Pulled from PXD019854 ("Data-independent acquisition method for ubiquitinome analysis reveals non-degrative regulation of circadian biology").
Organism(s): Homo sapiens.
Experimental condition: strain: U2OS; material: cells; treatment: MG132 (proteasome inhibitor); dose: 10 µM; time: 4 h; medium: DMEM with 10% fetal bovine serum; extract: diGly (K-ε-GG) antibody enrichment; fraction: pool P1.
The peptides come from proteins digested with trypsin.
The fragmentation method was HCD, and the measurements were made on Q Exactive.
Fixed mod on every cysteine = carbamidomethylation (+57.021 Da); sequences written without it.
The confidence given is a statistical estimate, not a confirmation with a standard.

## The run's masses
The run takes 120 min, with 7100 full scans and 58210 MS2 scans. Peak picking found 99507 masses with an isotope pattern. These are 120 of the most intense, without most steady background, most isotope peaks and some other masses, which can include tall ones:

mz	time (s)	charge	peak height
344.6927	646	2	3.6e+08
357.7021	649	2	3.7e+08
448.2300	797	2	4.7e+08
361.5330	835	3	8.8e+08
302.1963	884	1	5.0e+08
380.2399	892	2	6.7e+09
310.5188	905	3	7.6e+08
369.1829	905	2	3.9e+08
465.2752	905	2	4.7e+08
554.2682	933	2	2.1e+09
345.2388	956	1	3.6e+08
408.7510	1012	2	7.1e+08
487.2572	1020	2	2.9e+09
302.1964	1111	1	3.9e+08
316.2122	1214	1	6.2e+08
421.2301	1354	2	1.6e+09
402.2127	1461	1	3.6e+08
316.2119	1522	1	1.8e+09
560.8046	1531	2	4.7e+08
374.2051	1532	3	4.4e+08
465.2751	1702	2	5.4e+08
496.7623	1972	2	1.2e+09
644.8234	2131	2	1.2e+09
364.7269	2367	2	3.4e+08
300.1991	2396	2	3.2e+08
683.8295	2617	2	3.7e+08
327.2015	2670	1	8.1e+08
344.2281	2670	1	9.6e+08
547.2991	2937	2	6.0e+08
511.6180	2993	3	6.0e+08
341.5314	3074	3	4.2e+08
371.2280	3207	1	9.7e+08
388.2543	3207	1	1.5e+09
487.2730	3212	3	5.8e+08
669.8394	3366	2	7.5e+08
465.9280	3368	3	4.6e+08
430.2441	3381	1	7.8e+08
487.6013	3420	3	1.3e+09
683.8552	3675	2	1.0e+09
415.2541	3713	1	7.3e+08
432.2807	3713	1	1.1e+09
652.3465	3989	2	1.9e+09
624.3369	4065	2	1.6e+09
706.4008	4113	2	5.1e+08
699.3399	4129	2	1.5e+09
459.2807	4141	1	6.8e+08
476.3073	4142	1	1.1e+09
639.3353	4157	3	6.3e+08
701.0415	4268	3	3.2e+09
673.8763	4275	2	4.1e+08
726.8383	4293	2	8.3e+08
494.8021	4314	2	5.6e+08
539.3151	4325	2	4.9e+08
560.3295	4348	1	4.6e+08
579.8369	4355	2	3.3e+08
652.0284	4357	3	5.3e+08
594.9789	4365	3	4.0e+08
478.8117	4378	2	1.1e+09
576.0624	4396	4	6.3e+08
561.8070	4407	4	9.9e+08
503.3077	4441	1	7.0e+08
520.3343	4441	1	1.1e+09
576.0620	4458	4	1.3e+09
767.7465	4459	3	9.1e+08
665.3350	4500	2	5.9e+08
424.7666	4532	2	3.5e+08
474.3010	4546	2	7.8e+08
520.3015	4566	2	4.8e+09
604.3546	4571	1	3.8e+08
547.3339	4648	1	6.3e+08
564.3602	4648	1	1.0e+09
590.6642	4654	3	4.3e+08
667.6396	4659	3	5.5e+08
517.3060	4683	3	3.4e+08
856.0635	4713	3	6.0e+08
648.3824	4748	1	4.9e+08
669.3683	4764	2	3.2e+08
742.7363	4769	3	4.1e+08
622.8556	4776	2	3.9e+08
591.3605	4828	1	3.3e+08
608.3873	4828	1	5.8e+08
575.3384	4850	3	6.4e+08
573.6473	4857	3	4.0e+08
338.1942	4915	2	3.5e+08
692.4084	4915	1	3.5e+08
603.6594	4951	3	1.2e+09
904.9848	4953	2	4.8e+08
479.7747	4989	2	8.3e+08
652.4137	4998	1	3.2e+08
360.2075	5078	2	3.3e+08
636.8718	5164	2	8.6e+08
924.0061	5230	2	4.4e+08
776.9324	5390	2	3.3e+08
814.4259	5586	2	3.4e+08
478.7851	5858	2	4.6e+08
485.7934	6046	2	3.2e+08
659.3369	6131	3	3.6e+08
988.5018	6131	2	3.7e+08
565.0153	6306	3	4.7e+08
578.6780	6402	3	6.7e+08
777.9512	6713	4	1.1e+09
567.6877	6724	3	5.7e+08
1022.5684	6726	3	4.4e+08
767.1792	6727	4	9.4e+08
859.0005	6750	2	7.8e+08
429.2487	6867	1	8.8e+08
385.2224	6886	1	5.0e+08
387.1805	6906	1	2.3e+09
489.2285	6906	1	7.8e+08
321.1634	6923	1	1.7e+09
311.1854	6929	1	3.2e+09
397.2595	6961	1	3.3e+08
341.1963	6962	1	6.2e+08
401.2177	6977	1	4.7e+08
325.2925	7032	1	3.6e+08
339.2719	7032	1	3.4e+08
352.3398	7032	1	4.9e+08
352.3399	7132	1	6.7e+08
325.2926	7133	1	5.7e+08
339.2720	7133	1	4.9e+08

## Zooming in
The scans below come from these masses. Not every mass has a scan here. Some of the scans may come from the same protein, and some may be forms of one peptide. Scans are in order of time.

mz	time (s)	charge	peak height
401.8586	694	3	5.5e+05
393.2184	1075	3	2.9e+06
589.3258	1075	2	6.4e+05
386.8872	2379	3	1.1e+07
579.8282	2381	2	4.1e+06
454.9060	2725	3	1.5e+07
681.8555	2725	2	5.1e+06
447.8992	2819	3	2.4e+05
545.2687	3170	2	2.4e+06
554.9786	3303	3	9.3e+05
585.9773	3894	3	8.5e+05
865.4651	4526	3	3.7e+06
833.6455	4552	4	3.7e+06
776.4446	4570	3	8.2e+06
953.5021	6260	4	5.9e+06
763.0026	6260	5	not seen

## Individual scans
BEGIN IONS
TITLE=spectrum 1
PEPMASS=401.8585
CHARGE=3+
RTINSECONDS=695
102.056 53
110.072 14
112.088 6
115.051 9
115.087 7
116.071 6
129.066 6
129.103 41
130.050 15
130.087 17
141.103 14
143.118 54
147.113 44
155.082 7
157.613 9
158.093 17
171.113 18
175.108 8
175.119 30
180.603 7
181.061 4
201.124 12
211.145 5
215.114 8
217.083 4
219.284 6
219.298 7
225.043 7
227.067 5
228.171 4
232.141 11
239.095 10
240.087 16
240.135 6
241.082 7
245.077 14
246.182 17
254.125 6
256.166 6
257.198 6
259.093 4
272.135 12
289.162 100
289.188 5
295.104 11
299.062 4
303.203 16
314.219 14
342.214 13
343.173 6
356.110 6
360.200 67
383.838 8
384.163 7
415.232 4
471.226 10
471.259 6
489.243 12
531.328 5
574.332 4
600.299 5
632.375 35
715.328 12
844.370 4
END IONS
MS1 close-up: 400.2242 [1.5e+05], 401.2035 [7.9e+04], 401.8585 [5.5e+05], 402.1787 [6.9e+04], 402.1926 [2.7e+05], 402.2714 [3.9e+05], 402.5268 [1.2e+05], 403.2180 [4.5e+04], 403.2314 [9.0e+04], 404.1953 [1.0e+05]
Candidate: K[GG]VEEDEAGGR
Reliability: secure, 99%
Fragment matches: 102.056 [immonium E]; 112.088 [immonium R-NH3]; 158.093 [y1-NH3]; 175.119 [y1]; 180.603 [y4++]; 215.114 [y2-NH3]; 232.141 [y2]; 272.135 [y3-NH3]; 289.162 [y3]; 314.219 [a2]; 342.214 [b2]; 343.173 [y4-NH3]; 360.200 [y4]; 471.259 [b3]; 489.243 [y5]; 600.299 [b4]; 715.328 [b5]; 844.370 [b6]

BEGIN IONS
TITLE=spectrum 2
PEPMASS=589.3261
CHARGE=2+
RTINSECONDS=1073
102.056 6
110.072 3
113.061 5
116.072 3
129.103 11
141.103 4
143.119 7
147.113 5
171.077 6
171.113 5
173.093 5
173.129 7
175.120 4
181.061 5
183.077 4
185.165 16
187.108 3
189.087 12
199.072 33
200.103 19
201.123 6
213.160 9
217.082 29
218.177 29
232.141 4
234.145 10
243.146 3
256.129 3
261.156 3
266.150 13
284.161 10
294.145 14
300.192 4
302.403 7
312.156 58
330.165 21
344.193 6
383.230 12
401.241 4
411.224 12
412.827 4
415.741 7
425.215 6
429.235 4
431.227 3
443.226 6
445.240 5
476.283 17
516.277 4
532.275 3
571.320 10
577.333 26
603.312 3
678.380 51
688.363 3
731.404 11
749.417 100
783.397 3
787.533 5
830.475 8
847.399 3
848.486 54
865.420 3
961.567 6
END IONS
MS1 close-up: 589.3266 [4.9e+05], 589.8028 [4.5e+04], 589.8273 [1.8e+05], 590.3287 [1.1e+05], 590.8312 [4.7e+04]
Candidate: ESIVATTK[GG]SK
Reliability: secure, 99%
Fragment matches: 102.056 [a1]; 129.103 [y1-H2O]; 143.119 [internal VA-CO]; 147.113 [y1]; 171.113 [internal VA]; 173.093 [internal AT]; 173.129 [internal SI-CO]; 185.165 [internal IV-CO]; 189.087 [a2]; 199.072 [b2-H2O]; 201.123 [internal SI]; 213.160 [internal IV]; 217.082 [b2]; 234.145 [y2]; 300.192 [internal SIV]; 312.156 [b3-H2O]; 330.165 [b3]; 344.193 [internal TK[GG]]; 401.241 [a4]; 411.224 [b4-H2O]; 415.741 [y7-H2O++]; 429.235 [b4]; 431.227 [internal TK[GG]S]; 445.240 [internal TTK[GG]]; 476.283 [y3]; 516.277 [b9++]; 532.275 [internal TTK[GG]S]; 577.333 [y4]; 678.380 [y5]; 731.404 [y6-H2O]; 749.417 [y6]; 830.475 [y7-H2O]; 848.486 [y7]; 961.567 [y8]

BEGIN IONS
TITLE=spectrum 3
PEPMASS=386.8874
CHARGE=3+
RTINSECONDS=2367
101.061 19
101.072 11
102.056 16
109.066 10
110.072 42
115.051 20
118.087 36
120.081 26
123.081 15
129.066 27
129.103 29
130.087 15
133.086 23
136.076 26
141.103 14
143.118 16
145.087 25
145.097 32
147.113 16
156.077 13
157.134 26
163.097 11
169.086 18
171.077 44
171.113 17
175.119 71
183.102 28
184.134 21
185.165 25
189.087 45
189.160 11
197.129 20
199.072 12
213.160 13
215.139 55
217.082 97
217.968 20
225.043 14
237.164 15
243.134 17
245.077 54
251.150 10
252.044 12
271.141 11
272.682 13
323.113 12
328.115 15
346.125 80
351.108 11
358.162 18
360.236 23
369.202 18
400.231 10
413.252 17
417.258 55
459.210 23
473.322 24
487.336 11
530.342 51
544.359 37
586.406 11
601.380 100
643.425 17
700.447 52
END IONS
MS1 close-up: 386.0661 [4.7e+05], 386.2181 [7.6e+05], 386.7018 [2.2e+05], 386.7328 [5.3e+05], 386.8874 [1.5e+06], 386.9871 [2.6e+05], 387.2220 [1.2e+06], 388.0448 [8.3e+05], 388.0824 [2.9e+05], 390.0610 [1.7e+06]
Candidate: TDEIVALK[GG]R
Reliability: secure, 99%
Fragment matches: 102.056 [immonium E]; 175.119 [y1]; 189.087 [a2]; 199.072 [b2-H2O]; 217.082 [b2]; 328.115 [b3-H2O]; 346.125 [b3]; 358.162 [internal DEI]; 400.231 [y2-NH3]; 417.258 [y2]; 459.210 [b4]; 530.342 [y3]; 601.380 [y4]; 700.447 [y5]

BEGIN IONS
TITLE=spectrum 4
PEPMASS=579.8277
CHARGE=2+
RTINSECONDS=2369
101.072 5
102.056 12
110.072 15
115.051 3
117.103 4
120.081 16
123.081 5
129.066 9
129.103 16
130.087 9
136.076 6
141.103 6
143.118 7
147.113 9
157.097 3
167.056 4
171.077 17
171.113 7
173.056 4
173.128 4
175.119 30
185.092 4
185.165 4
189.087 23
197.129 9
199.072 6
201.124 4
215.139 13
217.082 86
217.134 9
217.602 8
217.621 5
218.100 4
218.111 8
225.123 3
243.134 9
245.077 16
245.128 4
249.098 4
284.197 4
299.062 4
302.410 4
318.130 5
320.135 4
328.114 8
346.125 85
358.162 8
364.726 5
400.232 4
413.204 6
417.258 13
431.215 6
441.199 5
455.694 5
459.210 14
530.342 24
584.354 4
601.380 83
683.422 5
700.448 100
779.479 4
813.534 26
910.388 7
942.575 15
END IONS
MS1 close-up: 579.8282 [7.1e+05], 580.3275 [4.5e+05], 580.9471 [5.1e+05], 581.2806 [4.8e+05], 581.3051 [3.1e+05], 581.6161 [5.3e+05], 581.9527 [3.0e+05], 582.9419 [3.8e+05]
Same neutral mass as scan 3, in a different charge state and at about the same time. Shared peaks include that scan's b2, b3, b4, y1, y2, y3, y4 and y5.
Candidate: TDEIVALK[GG]R
Reliability: secure, 99%
Fragment matches: 102.056 [immonium E]; 143.118 [internal VA-CO]; 171.113 [internal VA]; 175.119 [y1]; 189.087 [a2]; 199.072 [b2-H2O]; 215.139 [internal EI-CO]; 217.082 [b2]; 225.123 [internal EI-H2O]; 243.134 [internal EI]; 245.077 [internal DE]; 284.197 [internal IVA]; 318.130 [a3]; 328.114 [b3-H2O]; 346.125 [b3]; 358.162 [internal DEI]; 400.232 [y2-NH3]; 417.258 [y2]; 431.215 [a4]; 441.199 [b4-H2O]; 459.210 [b4]; 530.342 [y3]; 584.354 [y4-NH3]; 601.380 [y4]; 683.422 [y5-NH3]; 700.448 [y5]; 813.534 [y6]; 942.575 [y7]

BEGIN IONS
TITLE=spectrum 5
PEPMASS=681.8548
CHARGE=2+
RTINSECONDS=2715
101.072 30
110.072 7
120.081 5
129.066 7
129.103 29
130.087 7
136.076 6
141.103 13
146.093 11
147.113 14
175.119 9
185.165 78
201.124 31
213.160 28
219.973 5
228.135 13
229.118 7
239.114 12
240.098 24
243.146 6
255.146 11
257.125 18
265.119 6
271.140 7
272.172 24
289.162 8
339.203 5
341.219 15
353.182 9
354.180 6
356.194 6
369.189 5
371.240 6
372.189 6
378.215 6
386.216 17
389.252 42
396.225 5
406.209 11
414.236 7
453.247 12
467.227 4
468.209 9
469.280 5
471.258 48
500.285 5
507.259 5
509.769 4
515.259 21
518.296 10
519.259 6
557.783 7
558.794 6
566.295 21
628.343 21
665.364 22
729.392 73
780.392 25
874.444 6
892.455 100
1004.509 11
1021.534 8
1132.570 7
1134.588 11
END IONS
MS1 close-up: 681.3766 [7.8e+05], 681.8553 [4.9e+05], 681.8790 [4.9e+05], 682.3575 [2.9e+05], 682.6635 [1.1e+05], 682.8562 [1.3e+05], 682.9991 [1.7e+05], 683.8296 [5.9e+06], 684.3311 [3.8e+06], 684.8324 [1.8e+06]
Candidate: DLK[GG]YTIENPR
Reliability: secure, 99%
Fragment matches: 136.076 [immonium Y]; 175.119 [y1]; 201.124 [a2]; 229.118 [b2]; 255.146 [y2-NH3]; 265.119 [internal YT]; 272.172 [y2]; 356.194 [y6-H2O++]; 369.189 [y3-NH3]; 378.215 [internal K[GG]Y-CO]; 386.216 [y3]; 406.209 [internal K[GG]Y]; 453.247 [b3-H2O]; 471.258 [b3]; 507.259 [internal K[GG]YT]; 515.259 [y4]; 558.794 [y8-H2O++]; 628.343 [y5]; 729.392 [y6]; 874.444 [y7-H2O]; 892.455 [y7]; 1134.588 [y8]

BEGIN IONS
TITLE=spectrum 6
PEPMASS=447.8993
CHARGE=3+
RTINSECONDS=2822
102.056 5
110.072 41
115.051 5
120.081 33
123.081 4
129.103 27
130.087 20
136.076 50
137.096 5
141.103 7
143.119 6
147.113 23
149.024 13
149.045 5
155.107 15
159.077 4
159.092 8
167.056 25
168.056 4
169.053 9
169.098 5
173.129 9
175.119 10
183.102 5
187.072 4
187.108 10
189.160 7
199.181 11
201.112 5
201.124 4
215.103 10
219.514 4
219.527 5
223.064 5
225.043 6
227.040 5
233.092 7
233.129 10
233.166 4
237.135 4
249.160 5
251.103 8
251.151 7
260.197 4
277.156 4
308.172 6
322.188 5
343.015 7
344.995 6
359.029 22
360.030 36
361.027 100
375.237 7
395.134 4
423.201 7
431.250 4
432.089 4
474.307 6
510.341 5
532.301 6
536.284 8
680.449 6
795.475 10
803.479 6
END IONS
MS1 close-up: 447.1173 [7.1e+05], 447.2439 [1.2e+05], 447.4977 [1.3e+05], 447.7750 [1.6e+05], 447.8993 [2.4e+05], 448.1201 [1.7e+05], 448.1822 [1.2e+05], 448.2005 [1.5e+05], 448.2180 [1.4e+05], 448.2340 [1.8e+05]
Candidate: YDPYSK[GG]VLSR
Reliability: probable, 90%
Fragment matches: 136.076 [immonium Y]; 175.119 [y1]; 251.103 [a2]; 375.237 [y3]; 474.307 [y4]; 532.301 [y8++]; 803.479 [y6]

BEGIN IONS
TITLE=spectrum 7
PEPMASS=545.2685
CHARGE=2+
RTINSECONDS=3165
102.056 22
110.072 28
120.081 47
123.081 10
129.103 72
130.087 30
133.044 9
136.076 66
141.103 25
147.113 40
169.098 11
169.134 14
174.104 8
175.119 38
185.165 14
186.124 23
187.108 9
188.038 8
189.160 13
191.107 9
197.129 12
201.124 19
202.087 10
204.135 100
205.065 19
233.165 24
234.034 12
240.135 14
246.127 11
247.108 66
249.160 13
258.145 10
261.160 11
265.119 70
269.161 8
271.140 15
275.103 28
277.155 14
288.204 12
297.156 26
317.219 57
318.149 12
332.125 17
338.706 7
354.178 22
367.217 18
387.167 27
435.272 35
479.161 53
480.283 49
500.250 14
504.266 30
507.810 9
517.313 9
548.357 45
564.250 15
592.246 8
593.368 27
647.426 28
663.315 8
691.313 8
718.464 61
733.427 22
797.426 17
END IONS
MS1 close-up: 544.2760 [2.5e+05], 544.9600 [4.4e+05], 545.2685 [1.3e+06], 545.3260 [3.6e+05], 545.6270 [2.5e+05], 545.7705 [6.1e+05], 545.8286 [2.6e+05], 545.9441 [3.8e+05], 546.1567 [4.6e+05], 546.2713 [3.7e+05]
Candidate: EYGM[Oxidation]IYLGK
Reliability: secure, 98%
Fragment matches: 102.056 [a1]; 129.103 [y1-H2O]; 130.087 [y1-NH3]; 136.076 [immonium Y]; 147.113 [y1]; 186.124 [y2-H2O]; 187.108 [y2-NH3]; 204.135 [y2]; 265.119 [a2]; 275.103 [b2-H2O]; 317.219 [y3]; 318.149 [internal GM[Oxidation]I]; 332.125 [b3-H2O]; 479.161 [b4-H2O]; 480.283 [y4]; 592.246 [b5-H2O]; 593.368 [y5]; 733.427 [y7-CH4SO]; 797.426 [y7]

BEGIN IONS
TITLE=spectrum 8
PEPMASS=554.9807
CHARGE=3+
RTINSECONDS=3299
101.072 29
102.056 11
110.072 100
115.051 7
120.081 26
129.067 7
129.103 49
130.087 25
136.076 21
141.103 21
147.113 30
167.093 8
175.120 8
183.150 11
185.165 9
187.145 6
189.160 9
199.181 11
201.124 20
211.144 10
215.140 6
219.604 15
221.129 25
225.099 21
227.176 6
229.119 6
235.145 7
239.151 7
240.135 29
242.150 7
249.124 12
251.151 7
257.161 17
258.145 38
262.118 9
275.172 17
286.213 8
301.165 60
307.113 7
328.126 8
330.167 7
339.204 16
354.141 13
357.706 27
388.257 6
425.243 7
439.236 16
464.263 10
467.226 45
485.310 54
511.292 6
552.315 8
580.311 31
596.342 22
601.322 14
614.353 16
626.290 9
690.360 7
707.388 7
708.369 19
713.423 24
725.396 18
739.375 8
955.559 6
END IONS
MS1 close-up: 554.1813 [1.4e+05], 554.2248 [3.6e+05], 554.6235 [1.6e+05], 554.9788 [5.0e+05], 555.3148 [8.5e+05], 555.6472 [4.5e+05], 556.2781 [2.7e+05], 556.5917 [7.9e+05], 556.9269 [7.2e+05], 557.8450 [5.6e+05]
Candidate: HSELLQK[GG]VEPLQK
Reliability: secure, 99%
Fragment matches: 101.072 [immonium Q]; 102.056 [immonium E]; 110.072 [immonium H]; 129.103 [y1-H2O]; 130.087 [y1-NH3]; 147.113 [y1]; 183.150 [internal PL-CO]; 199.181 [internal LL-CO]; 201.124 [internal VE-CO]; 211.144 [internal PL]; 225.099 [b2]; 227.176 [internal LL]; 229.119 [internal VE]; 242.150 [internal LQ]; 257.161 [y2-H2O]; 258.145 [y2-NH3]; 275.172 [y2]; 330.167 [internal SEL]; 339.204 [internal PLQ]; 354.141 [b3]; 388.257 [y3]; 467.226 [b4]; 485.310 [y4]; 552.315 [a5]; 580.311 [b5]; 596.342 [y5-H2O]; 614.353 [y5]; 690.360 [b6-H2O]; 708.369 [b6]; 713.423 [y6]; 955.559 [y7]

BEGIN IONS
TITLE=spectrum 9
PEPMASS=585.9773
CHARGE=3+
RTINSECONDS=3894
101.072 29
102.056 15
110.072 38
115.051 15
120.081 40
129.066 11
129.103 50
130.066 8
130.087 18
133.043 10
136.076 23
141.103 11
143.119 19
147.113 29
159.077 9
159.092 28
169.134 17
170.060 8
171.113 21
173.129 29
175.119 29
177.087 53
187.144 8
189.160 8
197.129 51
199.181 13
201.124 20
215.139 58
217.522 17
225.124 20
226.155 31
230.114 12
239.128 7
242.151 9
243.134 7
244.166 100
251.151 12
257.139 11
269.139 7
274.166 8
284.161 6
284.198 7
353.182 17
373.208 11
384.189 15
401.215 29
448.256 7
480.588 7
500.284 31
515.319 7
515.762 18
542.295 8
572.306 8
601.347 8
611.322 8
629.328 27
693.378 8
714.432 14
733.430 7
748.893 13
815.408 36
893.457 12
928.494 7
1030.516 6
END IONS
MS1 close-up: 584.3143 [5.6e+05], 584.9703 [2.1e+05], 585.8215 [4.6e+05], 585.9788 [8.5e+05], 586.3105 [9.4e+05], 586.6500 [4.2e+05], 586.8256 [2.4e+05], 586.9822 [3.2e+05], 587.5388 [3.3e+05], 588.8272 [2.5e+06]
Candidate: ELQK[GG]LHCAFASLPK
Reliability: secure, 99%
Fragment matches: 101.072 [immonium Q]; 102.056 [a1]; 110.072 [immonium H]; 120.081 [immonium F]; 129.103 [y1-H2O]; 130.087 [y1-NH3]; 133.043 [immonium C(cam)]; 147.113 [y1]; 215.139 [a2]; 225.124 [b2-H2O]; 226.155 [y2-H2O]; 243.134 [b2]; 244.166 [y2]; 353.182 [b3-H2O]; 515.319 [y5]; 515.762 [y9++]; 572.306 [y10++]; 693.378 [y11++]; 733.430 [y7]; 748.893 [y12-NH3++]; 893.457 [y8]; 1030.516 [y9]

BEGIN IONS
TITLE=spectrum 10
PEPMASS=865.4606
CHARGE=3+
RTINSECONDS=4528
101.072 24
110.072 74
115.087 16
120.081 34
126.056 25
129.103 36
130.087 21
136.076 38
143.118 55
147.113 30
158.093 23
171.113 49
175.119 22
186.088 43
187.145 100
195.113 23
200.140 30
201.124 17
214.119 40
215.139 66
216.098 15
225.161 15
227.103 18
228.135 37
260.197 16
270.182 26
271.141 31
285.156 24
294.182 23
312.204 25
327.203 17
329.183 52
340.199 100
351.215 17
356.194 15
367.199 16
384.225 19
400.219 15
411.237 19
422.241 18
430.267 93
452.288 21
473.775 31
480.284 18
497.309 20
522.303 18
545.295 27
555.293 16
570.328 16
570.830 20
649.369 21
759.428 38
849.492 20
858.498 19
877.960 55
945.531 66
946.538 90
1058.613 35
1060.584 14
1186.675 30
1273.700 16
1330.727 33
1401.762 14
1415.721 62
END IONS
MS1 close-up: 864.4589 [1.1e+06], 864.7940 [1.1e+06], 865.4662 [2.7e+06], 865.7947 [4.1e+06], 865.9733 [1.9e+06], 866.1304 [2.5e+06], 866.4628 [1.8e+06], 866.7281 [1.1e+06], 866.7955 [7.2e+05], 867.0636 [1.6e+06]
Candidate: GLVNLQSGAPK[GG]PEENPSLNIQFK
Reliability: secure, 99%
Fragment matches: 101.072 [immonium Q]; 120.081 [immonium F]; 129.103 [y1-H2O]; 130.087 [y1-NH3]; 143.118 [a2]; 147.113 [y1]; 171.113 [b2]; 216.098 [internal SGA]; 270.182 [b3]; 294.182 [y2]; 327.203 [internal LVN]; 329.183 [internal LQS]; 356.194 [internal NLQ]; 367.199 [b4-NH3]; 384.225 [b4]; 411.237 [internal APK[GG]]; 422.241 [y3]; 473.775 [y8++]; 480.284 [b5-NH3]; 497.309 [b5]; 649.369 [y5]; 849.492 [y7]; 877.960 [y14++]; 946.538 [y8]; 1060.584 [y9]; 1415.721 [y12]

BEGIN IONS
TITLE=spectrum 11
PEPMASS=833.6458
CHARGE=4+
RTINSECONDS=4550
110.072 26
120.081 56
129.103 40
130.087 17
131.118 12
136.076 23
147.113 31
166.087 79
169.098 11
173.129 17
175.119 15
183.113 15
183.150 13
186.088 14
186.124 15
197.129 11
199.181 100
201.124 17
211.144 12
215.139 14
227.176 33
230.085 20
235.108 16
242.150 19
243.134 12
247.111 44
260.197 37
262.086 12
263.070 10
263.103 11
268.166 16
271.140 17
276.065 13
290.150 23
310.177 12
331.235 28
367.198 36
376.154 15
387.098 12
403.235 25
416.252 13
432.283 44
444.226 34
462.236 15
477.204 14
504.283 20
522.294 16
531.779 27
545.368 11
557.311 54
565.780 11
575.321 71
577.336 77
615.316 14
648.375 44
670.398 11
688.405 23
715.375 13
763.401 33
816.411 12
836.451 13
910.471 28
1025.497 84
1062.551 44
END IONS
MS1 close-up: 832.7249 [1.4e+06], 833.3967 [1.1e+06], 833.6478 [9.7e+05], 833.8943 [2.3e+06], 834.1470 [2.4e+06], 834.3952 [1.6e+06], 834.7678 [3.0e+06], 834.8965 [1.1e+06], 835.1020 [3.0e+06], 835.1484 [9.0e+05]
Candidate: VM[Oxidation]ETK[GG]PDKAVSIIECDM[Oxidation]NVDFDAPLGYK
Reliability: uncertain, 50%
Not ruled out: VM[Oxidation]ETKPDK[GG]AVSIIECDM[Oxidation]NVDFDAPLGYK (uncertain, 45%)
Fragment matches for the leading candidate: 120.081 [immonium F]; 129.103 [y1-H2O]; 130.087 [y1-NH3]; 136.076 [immonium Y]; 147.113 [y1]; 183.113 [b2-CH4SO]; 247.111 [b2]; 268.166 [internal PLG]; 310.177 [y2]; 367.198 [y3]; 376.154 [b3]; 477.204 [b4]; 565.780 [b9++]; 577.336 [y5]; 615.316 [b10++]; 648.375 [y6]; 715.375 [b12++]; 763.401 [y7]; 910.471 [y8]; 1025.497 [y9]

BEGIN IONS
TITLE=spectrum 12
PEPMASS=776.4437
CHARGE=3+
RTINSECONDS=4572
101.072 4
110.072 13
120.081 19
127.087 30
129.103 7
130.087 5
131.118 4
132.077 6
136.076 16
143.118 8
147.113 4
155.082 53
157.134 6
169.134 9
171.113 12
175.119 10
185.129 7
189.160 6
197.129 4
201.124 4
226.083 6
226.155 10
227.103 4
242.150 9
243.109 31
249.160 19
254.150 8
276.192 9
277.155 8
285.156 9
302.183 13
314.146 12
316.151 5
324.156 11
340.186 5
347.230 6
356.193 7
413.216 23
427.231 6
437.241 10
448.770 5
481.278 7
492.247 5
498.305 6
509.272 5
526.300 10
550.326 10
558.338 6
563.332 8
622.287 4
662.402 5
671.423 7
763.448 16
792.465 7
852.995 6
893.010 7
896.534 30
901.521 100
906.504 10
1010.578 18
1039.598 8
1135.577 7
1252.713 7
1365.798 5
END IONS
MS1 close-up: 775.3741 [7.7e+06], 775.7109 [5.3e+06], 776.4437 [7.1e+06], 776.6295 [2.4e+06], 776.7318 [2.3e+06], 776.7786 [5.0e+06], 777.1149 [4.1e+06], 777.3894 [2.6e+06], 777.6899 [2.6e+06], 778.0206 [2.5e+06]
Candidate: VANQIPPEILK[GG]NPQLQAAIR
Reliability: secure, 99%
Fragment matches: 101.072 [immonium Q]; 143.118 [a2]; 171.113 [b2]; 175.119 [y1]; 285.156 [b3]; 314.146 [internal ANQ]; 324.156 [internal PPE]; 340.186 [internal PEI]; 356.193 [internal NQI]; 413.216 [b4]; 427.231 [internal ANQI]; 437.241 [internal IPPE]; 448.770 [y8++]; 498.305 [a5]; 509.272 [b5-NH3]; 526.300 [b5]; 550.326 [internal PPEIL]; 558.338 [y5]; 671.423 [y6]; 792.465 [internal PPEILK[GG]]; 852.995 [y14++]; 893.010 [y15-NH3++]; 896.534 [y8]; 901.521 [y15++]; 1010.578 [y9]; 1252.713 [y10]; 1365.798 [y11]

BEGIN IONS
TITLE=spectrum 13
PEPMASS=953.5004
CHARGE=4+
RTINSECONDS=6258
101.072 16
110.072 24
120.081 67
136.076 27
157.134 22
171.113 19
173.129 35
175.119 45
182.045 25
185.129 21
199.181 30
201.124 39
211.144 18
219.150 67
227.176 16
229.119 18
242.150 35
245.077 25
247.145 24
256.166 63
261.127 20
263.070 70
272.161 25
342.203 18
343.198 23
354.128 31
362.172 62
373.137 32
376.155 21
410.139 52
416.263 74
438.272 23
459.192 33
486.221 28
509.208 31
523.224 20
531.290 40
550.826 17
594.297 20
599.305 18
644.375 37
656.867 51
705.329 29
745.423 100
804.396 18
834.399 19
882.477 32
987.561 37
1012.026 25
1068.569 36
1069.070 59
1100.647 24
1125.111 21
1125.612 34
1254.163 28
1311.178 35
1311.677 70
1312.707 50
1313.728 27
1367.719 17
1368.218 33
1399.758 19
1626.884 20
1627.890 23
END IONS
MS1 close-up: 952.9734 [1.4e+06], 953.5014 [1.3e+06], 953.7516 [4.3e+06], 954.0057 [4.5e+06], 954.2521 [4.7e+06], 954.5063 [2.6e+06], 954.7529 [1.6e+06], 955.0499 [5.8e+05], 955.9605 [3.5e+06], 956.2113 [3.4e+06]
Candidate: VFDM[Oxidation]LTVAALIDEQILCVHGGLSPDIK[GG]TLDQIR
Reliability: secure, 99%
Fragment matches: 101.072 [immonium Q]; 110.072 [immonium H]; 120.081 [immonium F]; 157.134 [internal AL-CO]; 171.113 [internal VA]; 173.129 [internal TV-CO]; 175.119 [y1]; 185.129 [internal AL]; 199.181 [internal LI-CO]; 201.124 [internal TV]; 219.150 [a2]; 227.176 [internal LI]; 229.119 [internal ID]; 242.150 [internal QI]; 245.077 [internal DE]; 247.145 [b2]; 256.166 [internal AAL]; 261.127 [internal M[Oxidation]L]; 263.070 [internal DM[Oxidation]]; 272.161 [internal TVA]; 342.203 [internal LID]; 343.198 [internal TVAA]; 362.172 [b3]; 373.137 [internal DEQ]; 376.155 [internal DM[Oxidation]L]; 410.139 [internal FDM[Oxidation]]; 416.263 [y3]; 486.221 [internal IDEQ]; 509.208 [b4]; 523.224 [internal FDM[Oxidation]L]; 531.290 [y4]; 550.826 [y8++]; 644.375 [y5]; 656.867 [y10++]; 705.329 [b6-H2O]; 745.423 [y6]; 804.396 [b7-H2O]; 882.477 [y15++]; 987.561 [y7]; 1012.026 [y17++]; 1068.569 [y18++]; 1069.070 [y18++ M+1]; 1100.647 [y8]; 1125.111 [y19++]; 1125.612 [y19++ M+1]; 1311.178 [y22++]; 1311.677 [y22++ M+1]; 1367.719 [y23++]; 1368.218 [y23++ M+1]; 1399.758 [y11]; 1626.884 [y14]; 1627.890 [y14 M+1]

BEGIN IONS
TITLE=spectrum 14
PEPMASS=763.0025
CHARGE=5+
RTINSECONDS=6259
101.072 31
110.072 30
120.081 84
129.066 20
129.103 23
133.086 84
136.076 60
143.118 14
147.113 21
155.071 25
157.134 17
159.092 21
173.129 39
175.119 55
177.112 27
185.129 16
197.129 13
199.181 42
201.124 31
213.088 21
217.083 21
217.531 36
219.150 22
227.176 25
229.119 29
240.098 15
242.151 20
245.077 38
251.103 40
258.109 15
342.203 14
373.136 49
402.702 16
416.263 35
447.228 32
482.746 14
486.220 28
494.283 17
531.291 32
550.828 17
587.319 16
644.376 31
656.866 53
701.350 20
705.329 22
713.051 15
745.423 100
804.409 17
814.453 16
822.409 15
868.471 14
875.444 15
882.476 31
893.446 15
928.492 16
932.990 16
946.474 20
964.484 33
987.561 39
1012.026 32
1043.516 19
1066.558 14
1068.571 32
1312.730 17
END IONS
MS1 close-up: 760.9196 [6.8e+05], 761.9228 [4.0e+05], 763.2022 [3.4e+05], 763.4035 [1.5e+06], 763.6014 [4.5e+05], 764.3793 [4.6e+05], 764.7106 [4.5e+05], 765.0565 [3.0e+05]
The same neutral mass as scan 13, in a different charge state and at about the same time. The peaks in common include scan 13's y5, y6, y7, y8++, y10++, y15++, y17++ and y18++.
Candidate: VFDM[Oxidation]LTVAALIDEQILCVHGGLSPDIK[GG]TLDQIR
Reliability: probable, 90%
Fragment matches: 101.072 [immonium Q]; 110.072 [immonium H]; 120.081 [immonium F]; 157.134 [internal AL-CO]; 173.129 [internal TV-CO]; 175.119 [y1]; 185.129 [internal AL]; 199.181 [internal LI-CO]; 201.124 [internal TV]; 213.088 [internal PD]; 217.083 [internal DE-CO]; 219.150 [a2]; 227.176 [internal LI]; 229.119 [internal ID]; 240.098 [internal EQ-H2O]; 242.151 [internal QI]; 245.077 [internal DE]; 258.109 [internal EQ]; 342.203 [internal LID]; 373.136 [internal DEQ]; 416.263 [y3]; 486.220 [internal IDEQ]; 494.283 [y7++]; 531.291 [y4]; 550.828 [y8++]; 644.376 [y5]; 656.866 [y10++]; 705.329 [b6-H2O]; 745.423 [y6]; 822.409 [b7]; 875.444 [b8-H2O]; 882.476 [y15++]; 893.446 [b8]; 946.474 [b9-H2O]; 964.484 [b9]; 987.561 [y7]; 1012.026 [y17++]; 1068.571 [y18++]; 1312.730 [y10]

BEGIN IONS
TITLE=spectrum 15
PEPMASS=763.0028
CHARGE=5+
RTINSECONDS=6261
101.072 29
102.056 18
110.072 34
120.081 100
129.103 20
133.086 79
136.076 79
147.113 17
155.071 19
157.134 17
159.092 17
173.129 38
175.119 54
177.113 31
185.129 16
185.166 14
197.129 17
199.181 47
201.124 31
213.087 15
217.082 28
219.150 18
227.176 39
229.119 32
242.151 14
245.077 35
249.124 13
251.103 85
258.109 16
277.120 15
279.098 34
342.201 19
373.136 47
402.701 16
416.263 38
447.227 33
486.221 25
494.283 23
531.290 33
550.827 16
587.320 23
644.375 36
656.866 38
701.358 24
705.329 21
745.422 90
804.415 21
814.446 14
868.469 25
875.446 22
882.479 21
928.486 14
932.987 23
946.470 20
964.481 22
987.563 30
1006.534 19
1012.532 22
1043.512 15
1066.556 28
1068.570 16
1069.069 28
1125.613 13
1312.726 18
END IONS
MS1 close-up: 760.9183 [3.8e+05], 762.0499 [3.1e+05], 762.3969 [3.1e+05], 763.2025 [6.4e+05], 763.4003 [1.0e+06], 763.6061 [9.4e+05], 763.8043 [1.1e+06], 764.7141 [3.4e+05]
Same precursor as scan 14 and at about the same time. Shared peaks include that scan's y6, y7, y7++, y8++, y10, y10++, y15++ and y18++.
Candidate: VFDM[Oxidation]LTVAALIDEQILCVHGGLSPDIK[GG]TLDQIR
Reliability: probable, 90%
Fragment matches: 101.072 [immonium Q]; 102.056 [immonium E]; 110.072 [immonium H]; 120.081 [immonium F]; 175.119 [y1]; 219.150 [a2]; 242.151 [internal VAA]; 342.201 [internal LID]; 373.136 [internal DEQ]; 416.263 [y3]; 486.221 [internal IDEQ]; 494.283 [y7++]; 531.290 [y4]; 550.827 [y8++]; 644.375 [y5]; 656.866 [y10++]; 705.329 [b6-H2O]; 745.422 [y6]; 882.479 [y15++]; 946.470 [b9-H2O]; 964.481 [b9]; 987.563 [y7]; 1068.570 [y18++]; 1069.069 [y18++ M+1]; 1312.726 [y10]

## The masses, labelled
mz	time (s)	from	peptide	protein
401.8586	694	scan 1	K[GG]VEEDEAGGR	UFD1
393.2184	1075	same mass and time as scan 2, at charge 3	ESIVATTK[GG]SK	MIS18BP1
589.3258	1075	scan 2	ESIVATTK[GG]SK	MIS18BP1
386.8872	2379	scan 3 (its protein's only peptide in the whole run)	TDEIVALK[GG]R	CDK11A (or a close relative) (rests on one peptide)
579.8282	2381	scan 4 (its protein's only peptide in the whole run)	TDEIVALK[GG]R	CDK11A (or a close relative) (rests on one peptide)
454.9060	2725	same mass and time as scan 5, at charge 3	DLK[GG]YTIENPR	SND1
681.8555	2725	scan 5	DLK[GG]YTIENPR	SND1
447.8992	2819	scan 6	YDPYSK[GG]VLSR	DPH1
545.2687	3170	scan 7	EYGM[Oxidation]IYLGK	SND1
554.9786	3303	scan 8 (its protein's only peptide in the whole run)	HSELLQK[GG]VEPLQK	MRPS28 (rests on one peptide)
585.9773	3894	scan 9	ELQK[GG]LHCAFASLPK	MIS18BP1
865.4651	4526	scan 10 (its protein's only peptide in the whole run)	GLVNLQSGAPK[GG]PEENPSLNIQFK	AP3M1 (rests on one peptide)
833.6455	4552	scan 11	VM[Oxidation]ETK[GG]PDKAVSIIECDM[Oxidation]NVDFDAPLGYK (site uncertain)	UFD1
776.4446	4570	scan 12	VANQIPPEILK[GG]NPQLQAAIR	DPH1
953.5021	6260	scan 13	VFDM[Oxidation]LTVAALIDEQILCVHGGLSPDIK[GG]TLDQIR	PPP6C
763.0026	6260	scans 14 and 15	VFDM[Oxidation]LTVAALIDEQILCVHGGLSPDIK[GG]TLDQIR	PPP6C

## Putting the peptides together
- Scans 1 and 11: 2 peptides of Ubiquitin recognition factor in ER-associated degradation protein 1 (UFD1, Q92890). These scans cover residues 171-198 and 280-289 of its 307 residues.
- Scans 2 and 9: 2 peptides of Mis18-binding protein 1 (MIS18BP1, Q6P0N0). These scans cover residues 255-264 and 884-897 of its 1132 residues.
- Scans 5 and 7: 2 peptides of Staphylococcal nuclease domain-containing protein 1 (SND1, Q7KZF4). These scans cover residues 108-116 and 175-184 of its 910 residues.
- Scans 6 and 12: 2 peptides of 2-(3-amino-3-carboxypropyl)histidine synthase subunit 1 (DPH1, Q9BZG8). These scans cover residues 28-47 and 251-260 of its 438 residues.